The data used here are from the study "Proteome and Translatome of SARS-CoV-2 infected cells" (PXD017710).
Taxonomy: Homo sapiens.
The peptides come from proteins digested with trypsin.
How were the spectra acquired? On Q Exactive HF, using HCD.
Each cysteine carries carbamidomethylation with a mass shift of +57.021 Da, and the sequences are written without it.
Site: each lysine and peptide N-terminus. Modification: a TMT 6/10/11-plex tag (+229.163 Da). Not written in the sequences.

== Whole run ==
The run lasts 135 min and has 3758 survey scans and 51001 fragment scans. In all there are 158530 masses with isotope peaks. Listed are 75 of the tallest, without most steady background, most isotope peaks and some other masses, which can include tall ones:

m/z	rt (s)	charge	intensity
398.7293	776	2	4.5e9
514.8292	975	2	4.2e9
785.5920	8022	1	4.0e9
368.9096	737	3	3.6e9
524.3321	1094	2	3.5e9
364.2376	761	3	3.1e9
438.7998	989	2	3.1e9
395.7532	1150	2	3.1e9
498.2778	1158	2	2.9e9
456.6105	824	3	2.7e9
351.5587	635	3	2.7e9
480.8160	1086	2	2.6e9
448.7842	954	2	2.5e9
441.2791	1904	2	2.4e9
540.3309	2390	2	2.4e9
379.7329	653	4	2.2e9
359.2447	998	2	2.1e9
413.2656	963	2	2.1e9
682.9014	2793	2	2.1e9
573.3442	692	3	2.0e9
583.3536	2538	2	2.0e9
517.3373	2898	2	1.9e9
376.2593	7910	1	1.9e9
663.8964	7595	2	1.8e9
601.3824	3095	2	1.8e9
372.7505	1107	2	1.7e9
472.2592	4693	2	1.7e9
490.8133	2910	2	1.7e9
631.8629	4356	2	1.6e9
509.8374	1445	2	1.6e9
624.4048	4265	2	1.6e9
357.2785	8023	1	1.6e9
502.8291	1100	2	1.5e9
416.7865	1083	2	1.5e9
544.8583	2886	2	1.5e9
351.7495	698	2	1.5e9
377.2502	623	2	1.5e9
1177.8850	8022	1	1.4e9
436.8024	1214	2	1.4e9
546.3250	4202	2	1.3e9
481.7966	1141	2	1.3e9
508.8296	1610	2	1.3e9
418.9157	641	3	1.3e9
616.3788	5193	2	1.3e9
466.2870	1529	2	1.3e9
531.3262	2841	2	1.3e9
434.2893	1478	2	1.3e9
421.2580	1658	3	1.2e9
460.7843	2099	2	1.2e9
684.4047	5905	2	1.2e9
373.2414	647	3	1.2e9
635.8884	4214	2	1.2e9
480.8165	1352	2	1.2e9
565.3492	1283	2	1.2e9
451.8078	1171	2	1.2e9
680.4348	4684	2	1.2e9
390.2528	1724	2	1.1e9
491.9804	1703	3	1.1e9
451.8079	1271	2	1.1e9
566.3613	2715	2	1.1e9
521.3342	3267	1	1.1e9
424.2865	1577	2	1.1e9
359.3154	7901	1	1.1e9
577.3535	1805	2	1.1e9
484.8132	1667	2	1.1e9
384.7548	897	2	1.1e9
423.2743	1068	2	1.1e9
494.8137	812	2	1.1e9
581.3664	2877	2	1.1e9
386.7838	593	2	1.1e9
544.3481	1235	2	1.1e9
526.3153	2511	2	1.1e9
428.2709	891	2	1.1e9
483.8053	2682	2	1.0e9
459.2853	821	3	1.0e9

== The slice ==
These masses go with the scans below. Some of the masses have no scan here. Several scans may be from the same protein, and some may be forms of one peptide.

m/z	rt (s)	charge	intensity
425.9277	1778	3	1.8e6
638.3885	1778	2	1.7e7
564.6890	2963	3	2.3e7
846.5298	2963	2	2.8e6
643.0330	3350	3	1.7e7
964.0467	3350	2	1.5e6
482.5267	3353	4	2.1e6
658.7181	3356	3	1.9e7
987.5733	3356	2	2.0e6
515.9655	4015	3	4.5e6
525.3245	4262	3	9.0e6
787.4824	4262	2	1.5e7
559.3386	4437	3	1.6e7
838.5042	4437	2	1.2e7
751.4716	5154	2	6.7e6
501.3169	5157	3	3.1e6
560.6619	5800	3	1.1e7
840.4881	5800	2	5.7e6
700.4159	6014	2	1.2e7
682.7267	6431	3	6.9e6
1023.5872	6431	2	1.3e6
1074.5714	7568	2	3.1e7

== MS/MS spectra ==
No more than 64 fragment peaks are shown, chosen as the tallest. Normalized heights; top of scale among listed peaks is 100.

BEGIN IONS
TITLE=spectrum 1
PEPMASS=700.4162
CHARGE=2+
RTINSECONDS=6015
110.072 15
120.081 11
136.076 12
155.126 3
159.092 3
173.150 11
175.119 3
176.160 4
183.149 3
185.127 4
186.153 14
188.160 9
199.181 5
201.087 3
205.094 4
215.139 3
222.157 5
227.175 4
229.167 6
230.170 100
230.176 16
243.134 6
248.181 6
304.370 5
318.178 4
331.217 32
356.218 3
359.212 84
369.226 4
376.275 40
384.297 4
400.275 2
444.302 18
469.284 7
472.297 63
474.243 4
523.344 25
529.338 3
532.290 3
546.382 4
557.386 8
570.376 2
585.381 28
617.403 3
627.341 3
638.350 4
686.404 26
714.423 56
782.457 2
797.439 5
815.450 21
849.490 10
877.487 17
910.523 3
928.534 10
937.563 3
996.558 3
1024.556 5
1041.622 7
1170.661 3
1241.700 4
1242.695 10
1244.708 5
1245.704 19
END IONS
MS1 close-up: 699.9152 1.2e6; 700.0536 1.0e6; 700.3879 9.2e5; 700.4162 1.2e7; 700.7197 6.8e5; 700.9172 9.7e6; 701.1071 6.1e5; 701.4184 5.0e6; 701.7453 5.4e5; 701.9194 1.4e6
What each peak is: y1 +K = 376.275, y2 +F = 523.344, y3 +Y = 686.404, y4 +E = 815.450, y5 +I = 928.534, y6 +L = 1041.622, b1 +E = 359.212, b2 +L = 472.297, b3 +I = 585.381, b4 +E = 714.423, b5 +Y = 877.487, b6 +F = 1024.556, y4-18 = 797.439, y5-18 = 910.523, a1 = 331.217, a2 = 444.302, a3 = 557.386, a5 = 849.490, a6 = 996.558, internal LI-28 = 199.181, internal IE-28 = 215.139, internal LI = 227.175, internal IE = 243.134, internal LIE = 356.218, immonium F = 120.081, immonium Y = 136.076, whole tag = 230.170
Assignment: ELIEYFK 0.99

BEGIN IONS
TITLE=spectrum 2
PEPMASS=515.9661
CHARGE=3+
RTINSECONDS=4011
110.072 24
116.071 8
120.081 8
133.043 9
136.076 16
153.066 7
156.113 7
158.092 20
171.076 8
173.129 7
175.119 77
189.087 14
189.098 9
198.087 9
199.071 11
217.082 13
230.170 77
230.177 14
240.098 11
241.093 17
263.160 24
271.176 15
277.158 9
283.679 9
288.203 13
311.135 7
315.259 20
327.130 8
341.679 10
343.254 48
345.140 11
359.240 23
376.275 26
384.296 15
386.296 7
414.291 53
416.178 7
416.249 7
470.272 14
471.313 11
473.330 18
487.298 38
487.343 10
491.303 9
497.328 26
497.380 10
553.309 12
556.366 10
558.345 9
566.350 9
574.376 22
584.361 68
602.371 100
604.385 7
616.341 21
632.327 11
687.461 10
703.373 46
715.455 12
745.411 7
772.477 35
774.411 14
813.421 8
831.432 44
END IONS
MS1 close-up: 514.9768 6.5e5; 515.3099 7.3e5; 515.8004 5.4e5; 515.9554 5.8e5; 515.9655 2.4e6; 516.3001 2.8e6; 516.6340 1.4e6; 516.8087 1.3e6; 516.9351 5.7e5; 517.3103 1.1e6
What each peak is: y1 +R = 175.119, y2 +L = 288.203, y3 +A = 359.240, y4 +Q = 487.298, y5 +E = 616.341, y6 +S = 703.373, y7 +A = 774.411, y8 +G = 831.432, b1 +L = 343.254, b2 +A = 414.291, b4 +TS = 602.371, b5 +L = 715.455, b6 +G = 772.477, y1-17 = 158.092, y2-17 = 271.176, y4-17 = 470.272, y8-18 = 813.421, b3-18 = 497.328, b4-18 = 584.361, a1 = 315.259, a2 = 386.296, a3 = 487.343, a4 = 574.376, a5 = 687.461, internal TS-18 = 171.076, internal TS = 189.087, internal SE-18 = 199.071, internal SE = 217.082, internal SEQ-18 = 327.130, internal SEQ = 345.140, internal ASEQ = 416.178, whole tag = 230.170
Assignment: LATSLGASEQALR 0.99

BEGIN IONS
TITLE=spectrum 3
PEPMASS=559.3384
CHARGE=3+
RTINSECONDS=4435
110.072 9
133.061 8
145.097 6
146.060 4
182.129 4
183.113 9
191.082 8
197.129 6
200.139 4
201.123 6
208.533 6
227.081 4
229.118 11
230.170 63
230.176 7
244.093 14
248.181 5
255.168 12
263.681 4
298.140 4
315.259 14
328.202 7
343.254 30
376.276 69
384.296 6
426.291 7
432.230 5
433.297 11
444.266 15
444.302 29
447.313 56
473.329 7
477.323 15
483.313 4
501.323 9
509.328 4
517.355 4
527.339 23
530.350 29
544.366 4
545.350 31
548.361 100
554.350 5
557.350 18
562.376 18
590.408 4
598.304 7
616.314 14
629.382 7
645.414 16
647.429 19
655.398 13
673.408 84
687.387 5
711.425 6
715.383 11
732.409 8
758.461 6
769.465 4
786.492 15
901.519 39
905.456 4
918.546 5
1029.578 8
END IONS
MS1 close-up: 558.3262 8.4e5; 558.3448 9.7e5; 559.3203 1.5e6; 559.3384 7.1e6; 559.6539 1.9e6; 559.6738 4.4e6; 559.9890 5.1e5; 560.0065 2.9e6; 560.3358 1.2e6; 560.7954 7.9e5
What each peak is: y1 +K = 376.276, y2 +A = 447.313, y3 +T = 548.361, y4 +V = 647.429, b1 +I = 343.254, b2 +T = 444.302, b3 +T = 545.350, b4 +Q = 673.408, b5 +L = 786.492, b6 +D = 901.519, b7 +Q = 1029.578, y3-18 = 530.350, y5-17 = 758.461, b2-18 = 426.291, b3-18 = 527.339, b4-18 = 655.398, b5-17 = 769.465, a1 = 315.259, a3 = 517.355, a4 = 645.414, internal VT-18 = 183.113, internal VT = 201.123, internal LD = 229.118, internal DQ = 244.093, whole tag = 230.170
Assignment: ITTQLDQVTAK 0.99

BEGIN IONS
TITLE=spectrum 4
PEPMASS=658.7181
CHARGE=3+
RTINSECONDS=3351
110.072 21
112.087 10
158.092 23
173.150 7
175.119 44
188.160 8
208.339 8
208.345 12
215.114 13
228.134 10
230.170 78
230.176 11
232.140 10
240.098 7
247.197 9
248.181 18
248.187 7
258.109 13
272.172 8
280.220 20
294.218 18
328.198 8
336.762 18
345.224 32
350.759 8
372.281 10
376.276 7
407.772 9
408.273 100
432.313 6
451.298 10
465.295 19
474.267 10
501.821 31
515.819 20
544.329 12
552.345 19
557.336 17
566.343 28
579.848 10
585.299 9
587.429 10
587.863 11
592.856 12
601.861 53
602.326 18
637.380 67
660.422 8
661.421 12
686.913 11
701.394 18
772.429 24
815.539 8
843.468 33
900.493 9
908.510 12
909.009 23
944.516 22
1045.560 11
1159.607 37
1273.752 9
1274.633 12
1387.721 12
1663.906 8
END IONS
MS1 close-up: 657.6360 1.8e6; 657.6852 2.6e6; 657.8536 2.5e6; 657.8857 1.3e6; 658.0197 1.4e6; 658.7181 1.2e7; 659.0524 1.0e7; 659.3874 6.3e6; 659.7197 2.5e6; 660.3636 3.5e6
What each peak is: y1 +R = 175.119, y2 +G = 232.140, y3 +L = 345.224, y4 +E = 474.267, y5 +Q = 602.326, y6 +V = 701.394, y7 +A = 772.429, y8 +A = 843.468, y9 +T = 944.516, y10 +T = 1045.560, y11 +N = 1159.607, y12 +D = 1274.633, y13 +L = 1387.721, b1 +K = 587.429, b1^2 = 294.218, b2^2 +L = 350.759, b3 +D = 815.539, b3^2 = 408.273, b4^2 +N = 465.295, b5^2 +T = 515.819, b6^2 +T = 566.343, b7^2 +A = 601.861, b8 +A = 1273.752, b8^2 = 637.380, b9^2 +V = 686.913, y1-17 = 158.092, y2-17 = 215.114, y3-17 = 328.198, y5-17 = 585.299, b6-18^2 = 557.336, b7-18^2 = 592.856, internal VQ = 228.134, internal QE-18 = 240.098, internal QE = 258.109, immonium R-17 = 112.087, whole tag = 230.170
Assignment: KLDNTTAAVQELGR 0.99

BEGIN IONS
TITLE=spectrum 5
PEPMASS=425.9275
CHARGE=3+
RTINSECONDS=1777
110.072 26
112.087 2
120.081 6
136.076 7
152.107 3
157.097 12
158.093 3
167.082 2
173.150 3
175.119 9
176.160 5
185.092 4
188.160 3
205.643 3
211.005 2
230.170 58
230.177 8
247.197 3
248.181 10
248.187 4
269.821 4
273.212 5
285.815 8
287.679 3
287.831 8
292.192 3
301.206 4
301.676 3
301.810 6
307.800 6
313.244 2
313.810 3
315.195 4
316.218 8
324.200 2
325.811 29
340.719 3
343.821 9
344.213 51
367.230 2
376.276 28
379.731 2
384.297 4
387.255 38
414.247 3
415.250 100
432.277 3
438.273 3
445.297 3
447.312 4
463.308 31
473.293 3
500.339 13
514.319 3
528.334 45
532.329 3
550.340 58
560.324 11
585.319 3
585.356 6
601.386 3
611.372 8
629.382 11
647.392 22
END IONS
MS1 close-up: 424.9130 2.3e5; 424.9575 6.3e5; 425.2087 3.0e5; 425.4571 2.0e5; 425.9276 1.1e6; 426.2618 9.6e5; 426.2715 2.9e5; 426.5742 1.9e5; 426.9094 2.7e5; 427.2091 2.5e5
What each peak is: y1 +K = 376.276, y2 +S = 463.308, y3 +S = 550.340, y4 +P = 647.392, y4^2 = 324.200, b1 +N = 344.213, b2 +A = 415.250, b3 +L = 528.334, b4 +T = 629.382, y2-18 = 445.297, y3-18 = 532.329, y4-18^2 = 315.195, b4-18 = 611.372, a1 = 316.218, a2 = 387.255, a3 = 500.339, a4 = 601.386, internal PS-28 = 157.097, internal PS-18 = 167.082, internal PS = 185.092, whole tag = 230.170
Assignment: NALTPSSK 0.99

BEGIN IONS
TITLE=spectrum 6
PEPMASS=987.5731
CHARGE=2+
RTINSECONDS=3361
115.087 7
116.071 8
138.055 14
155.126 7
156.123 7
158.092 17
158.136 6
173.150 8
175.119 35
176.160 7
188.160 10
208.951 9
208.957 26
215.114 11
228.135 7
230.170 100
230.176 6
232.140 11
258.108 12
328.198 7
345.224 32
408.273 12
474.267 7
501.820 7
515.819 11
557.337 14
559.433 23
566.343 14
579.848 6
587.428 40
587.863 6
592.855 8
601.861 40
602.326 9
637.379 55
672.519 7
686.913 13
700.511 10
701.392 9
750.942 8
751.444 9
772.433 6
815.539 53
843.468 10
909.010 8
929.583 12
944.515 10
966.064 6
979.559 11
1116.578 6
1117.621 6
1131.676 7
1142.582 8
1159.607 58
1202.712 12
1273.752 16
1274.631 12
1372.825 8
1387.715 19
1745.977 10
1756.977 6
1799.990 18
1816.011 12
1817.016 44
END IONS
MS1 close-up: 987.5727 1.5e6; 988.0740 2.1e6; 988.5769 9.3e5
The same neutral mass as scan 4, in a different charge state and at about the same time. Shared peaks include scan 4's y5, y6, y7, y8, y9, y11, y12 and y13.
What each peak is: y1 +R = 175.119, y2 +G = 232.140, y3 +L = 345.224, y4 +E = 474.267, y5 +Q = 602.326, y6 +V = 701.392, y7 +A = 772.433, y8 +A = 843.468, y9 +T = 944.515, y11 +NT = 1159.607, y12 +D = 1274.631, y13 +L = 1387.715, b1 +K = 587.428, b2 +L = 700.511, b3 +D = 815.539, b4 +N = 929.583, b6 +TT = 1131.676, b7 +A = 1202.712, b7^2 = 601.861, b8 +A = 1273.752, b8^2 = 637.379, b9 +V = 1372.825, b9^2 = 686.913, b10^2 +Q = 750.942, y1-17 = 158.092, y2-17 = 215.114, y3-17 = 328.198, y11-17 = 1142.582, b7-18^2 = 592.855, a1 = 559.433, a2 = 672.519, internal VQ = 228.135, internal QE = 258.108, whole tag = 230.170, b10^2+i = 751.444
Assignment: KLDNTTAAVQELGR 0.99

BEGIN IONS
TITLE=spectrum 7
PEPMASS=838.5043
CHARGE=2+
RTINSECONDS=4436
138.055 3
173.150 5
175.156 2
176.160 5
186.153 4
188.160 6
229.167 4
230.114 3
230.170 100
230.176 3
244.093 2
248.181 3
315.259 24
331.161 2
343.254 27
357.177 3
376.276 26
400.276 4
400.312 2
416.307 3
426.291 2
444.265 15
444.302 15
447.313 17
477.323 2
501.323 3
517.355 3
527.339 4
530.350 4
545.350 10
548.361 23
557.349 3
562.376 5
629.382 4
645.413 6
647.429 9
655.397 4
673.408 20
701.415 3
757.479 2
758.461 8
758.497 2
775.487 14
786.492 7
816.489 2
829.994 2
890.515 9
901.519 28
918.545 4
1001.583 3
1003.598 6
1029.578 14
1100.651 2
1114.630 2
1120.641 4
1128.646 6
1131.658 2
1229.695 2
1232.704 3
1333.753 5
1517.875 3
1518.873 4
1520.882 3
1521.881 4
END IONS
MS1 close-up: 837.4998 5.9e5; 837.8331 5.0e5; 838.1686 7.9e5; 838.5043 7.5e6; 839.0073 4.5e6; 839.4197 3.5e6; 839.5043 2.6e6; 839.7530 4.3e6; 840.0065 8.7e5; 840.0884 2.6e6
The same neutral mass as scan 3, at another charge and at about the same time. The peaks in common include scan 3's b4, b5, b6, b7, y1, y2, y3 and y4.
What each peak is: y1 +K = 376.276, y2 +A = 447.313, y3 +T = 548.361, y4 +V = 647.429, y5 +Q = 775.487, y6 +D = 890.515, y7 +L = 1003.598, y8 +Q = 1131.658, y9 +T = 1232.704, y10 +T = 1333.753, b1 +I = 343.254, b2 +T = 444.302, b3 +T = 545.350, b4 +Q = 673.408, b5 +L = 786.492, b6 +D = 901.519, b7 +Q = 1029.578, b8 +V = 1128.646, b9 +T = 1229.695, y3-18 = 530.350, y5-18 = 757.479, y5-17 = 758.461, y8-17 = 1114.630, b2-18 = 426.291, b3-18 = 527.339, b4-18 = 655.397, a1 = 315.259, a2 = 416.307, a3 = 517.355, a4 = 645.413, a5 = 758.497, a7 = 1001.583, a8 = 1100.651, precursor-17^2 = 829.994, internal TQ = 230.114, internal DQ = 244.093, internal TTQ = 331.161, internal QLD = 357.177, whole tag = 230.170
Assignment: ITTQLDQVTAK 0.99

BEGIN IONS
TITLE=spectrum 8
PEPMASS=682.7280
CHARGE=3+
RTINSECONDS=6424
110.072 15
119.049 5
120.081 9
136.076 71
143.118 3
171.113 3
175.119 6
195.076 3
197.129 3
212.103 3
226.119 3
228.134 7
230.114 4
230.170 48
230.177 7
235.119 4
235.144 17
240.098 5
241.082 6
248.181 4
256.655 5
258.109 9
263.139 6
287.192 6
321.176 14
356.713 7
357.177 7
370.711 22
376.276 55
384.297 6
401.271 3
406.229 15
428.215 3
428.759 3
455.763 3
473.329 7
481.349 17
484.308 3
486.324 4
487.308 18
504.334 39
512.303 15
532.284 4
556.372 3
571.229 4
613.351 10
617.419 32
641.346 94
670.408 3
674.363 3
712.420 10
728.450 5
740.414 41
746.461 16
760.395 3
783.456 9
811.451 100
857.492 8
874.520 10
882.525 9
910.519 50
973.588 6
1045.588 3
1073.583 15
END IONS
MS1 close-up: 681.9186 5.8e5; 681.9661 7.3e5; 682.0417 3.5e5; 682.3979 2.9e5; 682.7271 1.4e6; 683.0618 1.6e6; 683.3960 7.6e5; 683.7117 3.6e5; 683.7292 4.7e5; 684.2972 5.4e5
What each peak is: y1 +K = 376.276, y2 +Q = 504.334, y3 +L = 617.419, y4 +E = 746.461, y5 +Q = 874.520, y6 +V = 973.588, b1 +G = 287.192, b3 +PQ = 512.303, b4 +E = 641.346, b5 +V = 740.414, b6 +A = 811.451, b7 +V = 910.519, b8 +Y = 1073.583, y2-18 = 486.324, y2-17 = 487.308, y4-18 = 728.450, y5-17 = 857.492, y5-18^2 = 428.759, a3 = 484.308, a4 = 613.351, a5 = 712.420, a6 = 783.456, a7 = 882.525, a8 = 1045.588, internal VA-28 = 143.118, internal VA = 171.113, internal PQ = 226.119, internal VQ = 228.134, internal QE-28 = 230.114, internal VY-28 = 235.144, internal QE-18 = 240.098, internal QE = 258.109, internal VY = 263.139, internal QEV = 357.177, internal QEVA = 428.215, immonium Y = 136.076, whole tag = 230.170
Assignment: GPQEVAVYVQELQK 0.99

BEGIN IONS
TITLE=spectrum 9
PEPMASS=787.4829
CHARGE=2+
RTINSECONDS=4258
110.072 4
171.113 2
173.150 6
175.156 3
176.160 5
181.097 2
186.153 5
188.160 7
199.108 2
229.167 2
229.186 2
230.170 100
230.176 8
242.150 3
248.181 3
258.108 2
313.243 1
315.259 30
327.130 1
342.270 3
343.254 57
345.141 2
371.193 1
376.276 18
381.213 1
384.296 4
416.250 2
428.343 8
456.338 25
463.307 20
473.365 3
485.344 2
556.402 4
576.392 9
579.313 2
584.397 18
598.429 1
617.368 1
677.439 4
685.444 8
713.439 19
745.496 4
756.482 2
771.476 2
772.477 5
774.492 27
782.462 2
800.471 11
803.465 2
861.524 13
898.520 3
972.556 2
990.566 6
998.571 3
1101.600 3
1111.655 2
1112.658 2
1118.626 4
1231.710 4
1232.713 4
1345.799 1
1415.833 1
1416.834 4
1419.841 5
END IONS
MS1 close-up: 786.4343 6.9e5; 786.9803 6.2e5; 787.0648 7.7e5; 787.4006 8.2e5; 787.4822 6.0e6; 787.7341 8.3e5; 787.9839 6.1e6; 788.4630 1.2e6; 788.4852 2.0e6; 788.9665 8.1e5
What each peak is: y1 +K = 376.276, y2 +S = 463.307, y3 +L = 576.392, y4 +T = 677.439, y5 +P = 774.492, y6 +S = 861.524, y7 +E = 990.566, y8 +Q = 1118.626, y9 +I = 1231.710, b1 +L = 343.254, b2 +I = 456.338, b3 +Q = 584.397, b4 +E = 713.439, b5 +S = 800.471, b7 +PT = 998.571, b8 +L = 1111.655, y5-18 = 756.482, y7-18 = 972.556, y8-17 = 1101.600, b5-18 = 782.462, a1 = 315.259, a2 = 428.343, a3 = 556.402, a4 = 685.444, a5 = 772.477, internal PT-28 = 171.113, internal PT-18 = 181.097, internal PT = 199.108, internal IQ = 242.150, internal QE = 258.108, internal QES-18 = 327.130, internal QES = 345.141, internal IQE = 371.193, whole tag = 230.170, b8+i = 1112.658, y9+i = 1232.713
Assignment: LIQESPTLSK 0.99

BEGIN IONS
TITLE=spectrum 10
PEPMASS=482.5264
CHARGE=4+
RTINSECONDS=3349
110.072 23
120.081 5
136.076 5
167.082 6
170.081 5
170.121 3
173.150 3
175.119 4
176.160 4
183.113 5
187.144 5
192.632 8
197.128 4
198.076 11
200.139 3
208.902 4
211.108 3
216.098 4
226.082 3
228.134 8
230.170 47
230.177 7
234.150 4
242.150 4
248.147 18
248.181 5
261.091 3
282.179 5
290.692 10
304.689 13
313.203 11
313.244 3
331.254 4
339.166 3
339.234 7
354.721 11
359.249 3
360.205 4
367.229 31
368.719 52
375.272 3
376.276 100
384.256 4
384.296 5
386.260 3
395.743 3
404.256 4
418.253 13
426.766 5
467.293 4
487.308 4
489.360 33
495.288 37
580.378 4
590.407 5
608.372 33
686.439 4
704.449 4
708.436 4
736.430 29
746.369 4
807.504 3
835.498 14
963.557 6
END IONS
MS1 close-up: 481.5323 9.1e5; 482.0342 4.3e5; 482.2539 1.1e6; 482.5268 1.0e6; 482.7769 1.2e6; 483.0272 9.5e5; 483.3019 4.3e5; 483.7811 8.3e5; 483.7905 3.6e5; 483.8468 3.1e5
What each peak is: y1 +K = 376.276, y2 +L = 489.360, y3 +T = 590.407, y4 +N = 704.449, b1 +H = 367.229, b2 +Q = 495.288, b2^2 = 248.147, b3 +L = 608.372, b3^2 = 304.689, b4 +Q = 736.430, b4^2 = 368.719, b5 +V = 835.498, b5^2 = 418.253, b6 +Q = 963.557, y1-17 = 359.249, y4-18 = 686.439, b4-17^2 = 360.205, a1 = 339.234, a2 = 467.293, a3 = 580.378, a4 = 708.436, a5 = 807.504, internal QV-28 = 200.139, internal NT = 216.098, internal QV = 228.134, internal QL = 242.150, internal ME = 261.091, immonium H = 110.072, whole tag = 230.170
Assignment: HQLQVQMENTLK 0.99

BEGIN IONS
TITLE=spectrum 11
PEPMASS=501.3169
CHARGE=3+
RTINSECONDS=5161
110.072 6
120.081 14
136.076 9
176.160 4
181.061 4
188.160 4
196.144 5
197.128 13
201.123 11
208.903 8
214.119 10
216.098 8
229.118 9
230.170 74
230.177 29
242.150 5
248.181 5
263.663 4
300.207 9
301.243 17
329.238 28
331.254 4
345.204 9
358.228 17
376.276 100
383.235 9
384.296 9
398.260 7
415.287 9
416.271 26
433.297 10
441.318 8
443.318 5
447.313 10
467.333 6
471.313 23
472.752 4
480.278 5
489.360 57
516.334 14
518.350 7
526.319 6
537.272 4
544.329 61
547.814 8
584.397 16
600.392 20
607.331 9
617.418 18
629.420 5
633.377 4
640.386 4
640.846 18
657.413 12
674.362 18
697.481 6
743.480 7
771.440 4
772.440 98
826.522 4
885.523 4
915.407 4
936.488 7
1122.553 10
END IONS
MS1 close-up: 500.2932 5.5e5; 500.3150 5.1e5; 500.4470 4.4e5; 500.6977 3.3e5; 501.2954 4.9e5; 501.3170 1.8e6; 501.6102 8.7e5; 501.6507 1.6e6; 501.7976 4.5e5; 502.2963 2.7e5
What each peak is: y1 +K = 376.276, y2 +I = 489.360, y3 +Q = 617.418, b1 +V = 329.238, b2 +S = 416.271, b3 +Q = 544.329, b4 +L = 657.413, b5 +D = 772.440, b6 +I = 885.523, y3-17 = 600.392, b2-18 = 398.260, b3-18 = 526.319, b4-17 = 640.386, a1 = 301.243, a3 = 516.334, a4 = 629.420, internal LD-28 = 201.123, internal SQ = 216.098, internal LD = 229.118, internal QL = 242.150, whole tag = 230.170
Assignment: VSQLDIQIK 0.99

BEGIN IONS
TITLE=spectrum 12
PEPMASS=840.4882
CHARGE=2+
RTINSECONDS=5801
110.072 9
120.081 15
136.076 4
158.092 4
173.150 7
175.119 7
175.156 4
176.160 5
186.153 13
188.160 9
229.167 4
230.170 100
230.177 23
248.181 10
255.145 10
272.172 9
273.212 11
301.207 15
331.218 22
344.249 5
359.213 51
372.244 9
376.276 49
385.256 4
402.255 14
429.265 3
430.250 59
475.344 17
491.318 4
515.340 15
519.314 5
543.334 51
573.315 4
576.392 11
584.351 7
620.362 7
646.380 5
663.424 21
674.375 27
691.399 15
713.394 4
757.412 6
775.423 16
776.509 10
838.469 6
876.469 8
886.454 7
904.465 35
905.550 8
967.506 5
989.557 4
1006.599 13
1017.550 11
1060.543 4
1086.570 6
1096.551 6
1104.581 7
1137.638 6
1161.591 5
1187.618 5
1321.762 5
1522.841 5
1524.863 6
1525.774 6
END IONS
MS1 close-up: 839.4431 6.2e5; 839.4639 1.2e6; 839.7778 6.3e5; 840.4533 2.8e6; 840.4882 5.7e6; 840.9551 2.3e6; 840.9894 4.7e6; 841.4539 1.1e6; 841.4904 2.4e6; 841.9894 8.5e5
What each peak is: y1 +K = 376.276, y2 +V = 475.344, y3 +T = 576.392, y4 +S = 663.424, y5 +L = 776.509, y6 +E = 905.550, y7 +T = 1006.599, y8 +M = 1137.638, y10 +AL = 1321.762, b1 +E = 359.213, b2 +A = 430.250, b3 +L = 543.334, b4 +M = 674.375, b5 +T = 775.423, b6 +E = 904.465, b7 +L = 1017.550, b8 +S = 1104.581, b5-18 = 757.412, b6-18 = 886.454, b8-18 = 1086.570, b9-18 = 1187.618, a1 = 331.218, a2 = 402.255, a3 = 515.340, a4 = 646.380, a6 = 876.469, a7 = 989.557, whole tag = 230.170
Assignment: EALMTELSTVK 0.99
Likely co-fragmented peptide: AAFTAFEEAQLPR [z=2] - y1 = 175.119, y2 = 272.172, b2 = 372.244, y3 = 385.256, b3 = 519.314, y5 = 584.351, b4 = 620.362, b5 = 691.399, y6 = 713.394, b6 = 838.469, b7 = 967.506, y9 = 1060.543, b8 = 1096.551, y10 = 1161.591

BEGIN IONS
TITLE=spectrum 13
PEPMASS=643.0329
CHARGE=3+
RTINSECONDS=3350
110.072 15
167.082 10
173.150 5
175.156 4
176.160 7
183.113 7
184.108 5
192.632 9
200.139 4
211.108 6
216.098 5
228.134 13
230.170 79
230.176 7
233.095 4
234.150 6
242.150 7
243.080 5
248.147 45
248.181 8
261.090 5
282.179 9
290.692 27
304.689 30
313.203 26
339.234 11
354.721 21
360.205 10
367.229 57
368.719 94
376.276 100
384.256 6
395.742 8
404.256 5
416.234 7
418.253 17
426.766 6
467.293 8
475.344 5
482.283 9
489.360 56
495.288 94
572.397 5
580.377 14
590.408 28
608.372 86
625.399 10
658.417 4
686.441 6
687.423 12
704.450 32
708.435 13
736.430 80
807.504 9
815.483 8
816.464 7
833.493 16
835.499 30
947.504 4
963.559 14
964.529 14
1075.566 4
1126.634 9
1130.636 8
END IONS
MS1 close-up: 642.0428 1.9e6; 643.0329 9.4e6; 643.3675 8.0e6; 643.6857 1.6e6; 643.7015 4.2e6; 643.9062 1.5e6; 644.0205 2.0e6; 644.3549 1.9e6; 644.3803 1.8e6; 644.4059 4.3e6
Same neutral mass as scan 10, in a different charge state and at about the same time. Recurring here: that scan's b4^2, b5, b5^2, b6, y1, y2, y3 and y4.
What each peak is: y1 +K = 376.276, y2 +L = 489.360, y3 +T = 590.408, y4 +N = 704.450, y5 +E = 833.493, y6 +M = 964.529, b1 +H = 367.229, b2 +Q = 495.288, b2^2 = 248.147, b3 +L = 608.372, b3^2 = 304.689, b4 +Q = 736.430, b4^2 = 368.719, b5 +V = 835.499, b5^2 = 418.253, b6 +Q = 963.559, b6^2 = 482.283, y3-18 = 572.397, y4-18 = 686.441, y4-17 = 687.423, y5-18 = 815.483, y5-17 = 816.464, y6-17 = 947.504, y7-17 = 1075.566, b4-17^2 = 360.205, a1 = 339.234, a2 = 467.293, a3 = 580.377, a4 = 708.435, a5 = 807.504, internal QV-28 = 200.139, internal NT = 216.098, internal QV = 228.134, internal ME-28 = 233.095, internal QL = 242.150, internal ME-18 = 243.080, internal ME = 261.090, immonium H = 110.072, whole tag = 230.170
Assignment: HQLQVQMENTLK 0.99

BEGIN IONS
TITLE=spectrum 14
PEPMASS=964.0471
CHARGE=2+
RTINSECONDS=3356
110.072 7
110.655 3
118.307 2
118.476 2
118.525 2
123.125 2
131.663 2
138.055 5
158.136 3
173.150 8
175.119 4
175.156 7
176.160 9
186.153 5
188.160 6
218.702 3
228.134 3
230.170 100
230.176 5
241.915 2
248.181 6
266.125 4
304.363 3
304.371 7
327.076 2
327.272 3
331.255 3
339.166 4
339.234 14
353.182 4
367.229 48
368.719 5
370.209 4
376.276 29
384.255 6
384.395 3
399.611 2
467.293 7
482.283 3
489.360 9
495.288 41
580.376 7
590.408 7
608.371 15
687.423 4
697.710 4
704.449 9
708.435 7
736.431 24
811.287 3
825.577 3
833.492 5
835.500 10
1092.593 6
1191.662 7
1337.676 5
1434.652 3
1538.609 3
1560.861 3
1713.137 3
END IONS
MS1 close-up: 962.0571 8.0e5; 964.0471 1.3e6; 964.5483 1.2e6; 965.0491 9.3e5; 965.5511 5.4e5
Same neutral mass as scan 13, in a different charge state and at about the same time. The peaks in common include that scan's b4, b5, b6^2, y1, y2, y3, y4 and y5.
What each peak is: y1 +K = 376.276, y2 +L = 489.360, y3 +T = 590.408, y4 +N = 704.449, y5 +E = 833.492, y7 +QM = 1092.593, y8 +V = 1191.662, y11 +QLQ = 1560.861, b1 +H = 367.229, b2 +Q = 495.288, b3 +L = 608.371, b4 +Q = 736.431, b5 +V = 835.500, b6^2 +Q = 482.283, b9 +MEN = 1337.676, y4-17 = 687.423, a1 = 339.234, a2 = 467.293, a3 = 580.376, a4 = 708.435, internal QV = 228.134, internal QLQ = 370.209, immonium H = 110.072, whole tag = 230.170
Assignment: HQLQVQMENTLK 0.99

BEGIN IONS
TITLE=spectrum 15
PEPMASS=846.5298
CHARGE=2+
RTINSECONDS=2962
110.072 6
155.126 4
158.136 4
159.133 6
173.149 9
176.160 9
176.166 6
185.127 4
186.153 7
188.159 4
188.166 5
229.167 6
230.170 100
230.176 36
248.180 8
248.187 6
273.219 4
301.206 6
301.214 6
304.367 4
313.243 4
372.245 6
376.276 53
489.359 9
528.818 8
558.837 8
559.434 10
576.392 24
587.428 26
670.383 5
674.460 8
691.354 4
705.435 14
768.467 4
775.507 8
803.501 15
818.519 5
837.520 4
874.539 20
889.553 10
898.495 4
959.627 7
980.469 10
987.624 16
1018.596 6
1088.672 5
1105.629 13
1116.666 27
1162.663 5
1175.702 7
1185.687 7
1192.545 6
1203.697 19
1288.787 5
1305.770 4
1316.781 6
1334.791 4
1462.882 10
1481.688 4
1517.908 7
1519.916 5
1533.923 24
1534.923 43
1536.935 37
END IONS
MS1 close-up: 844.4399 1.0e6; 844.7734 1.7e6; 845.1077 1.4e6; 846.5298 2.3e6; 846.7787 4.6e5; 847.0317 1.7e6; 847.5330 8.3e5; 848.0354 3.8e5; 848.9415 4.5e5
What each peak is: y1 +K = 376.276, y2 +I = 489.359, y3 +S = 576.392, y4 +E = 705.435, y5 +L = 818.519, y6 +A = 889.553, y7 +E = 1018.596, y8 +S = 1105.629, b1 +K = 587.428, b2 +S = 674.460, b3 +E = 803.501, b4 +A = 874.539, b5 +L = 987.624, b6 +E = 1116.666, b6^2 = 558.837, b7 +S = 1203.697, b8 +I = 1316.781, b7-18 = 1185.687, a1 = 559.434, a3 = 775.507, a5 = 959.627, a6 = 1088.672, a7 = 1175.702, a8 = 1288.787, precursor-18^2 = 837.520, internal AL = 185.127, whole tag = 230.170
Assignment: KSEALESIK 0.99

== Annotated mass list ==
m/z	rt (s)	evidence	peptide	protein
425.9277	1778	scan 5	NALTPSSK	EEA1
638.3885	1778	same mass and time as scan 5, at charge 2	NALTPSSK	EEA1
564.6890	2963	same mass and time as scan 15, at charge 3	KSEALESIK	EEA1
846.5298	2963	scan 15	KSEALESIK	EEA1
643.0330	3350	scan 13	HQLQVQMENTLK	EEA1
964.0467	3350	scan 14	HQLQVQMENTLK	EEA1
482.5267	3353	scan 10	HQLQVQMENTLK	EEA1
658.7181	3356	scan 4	KLDNTTAAVQELGR	EEA1
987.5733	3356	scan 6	KLDNTTAAVQELGR	EEA1
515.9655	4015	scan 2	LATSLGASEQALR	LPCAT3
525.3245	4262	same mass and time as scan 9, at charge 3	LIQESPTLSK	LPCAT3
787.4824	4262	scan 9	LIQESPTLSK	LPCAT3
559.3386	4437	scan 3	ITTQLDQVTAK	EEA1
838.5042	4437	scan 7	ITTQLDQVTAK	EEA1
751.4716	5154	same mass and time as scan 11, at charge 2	VSQLDIQIK	EEA1
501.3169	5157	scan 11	VSQLDIQIK	EEA1
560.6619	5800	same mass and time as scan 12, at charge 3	EALMTELSTVK	EEA1
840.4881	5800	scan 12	EALMTELSTVK	EEA1
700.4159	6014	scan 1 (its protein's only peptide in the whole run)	ELIEYFK	EIF2B1 (rests on one peptide)
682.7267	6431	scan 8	GPQEVAVYVQELQK	EEA1
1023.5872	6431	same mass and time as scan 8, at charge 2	GPQEVAVYVQELQK	EEA1
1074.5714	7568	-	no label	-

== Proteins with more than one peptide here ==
- Scans 2 and 9: 2 peptides of Lysophospholipid acyltransferase 5 (LPCAT3, Q6P1A2). These scans cover residues 31-43 and 400-409 of its 487 residues.
- Scans 3, 4, 5, 6, 7, 8, 10, 11, 12, 13, 14 and 15: 8 peptides of Early endosome antigen 1 (EEA1, Q15075). These scans cover residues 279-292, 637-645, 686-696, 791-799, 849-859, 899-910, 1319-1332 and 1389-1396 of its 1411 residues.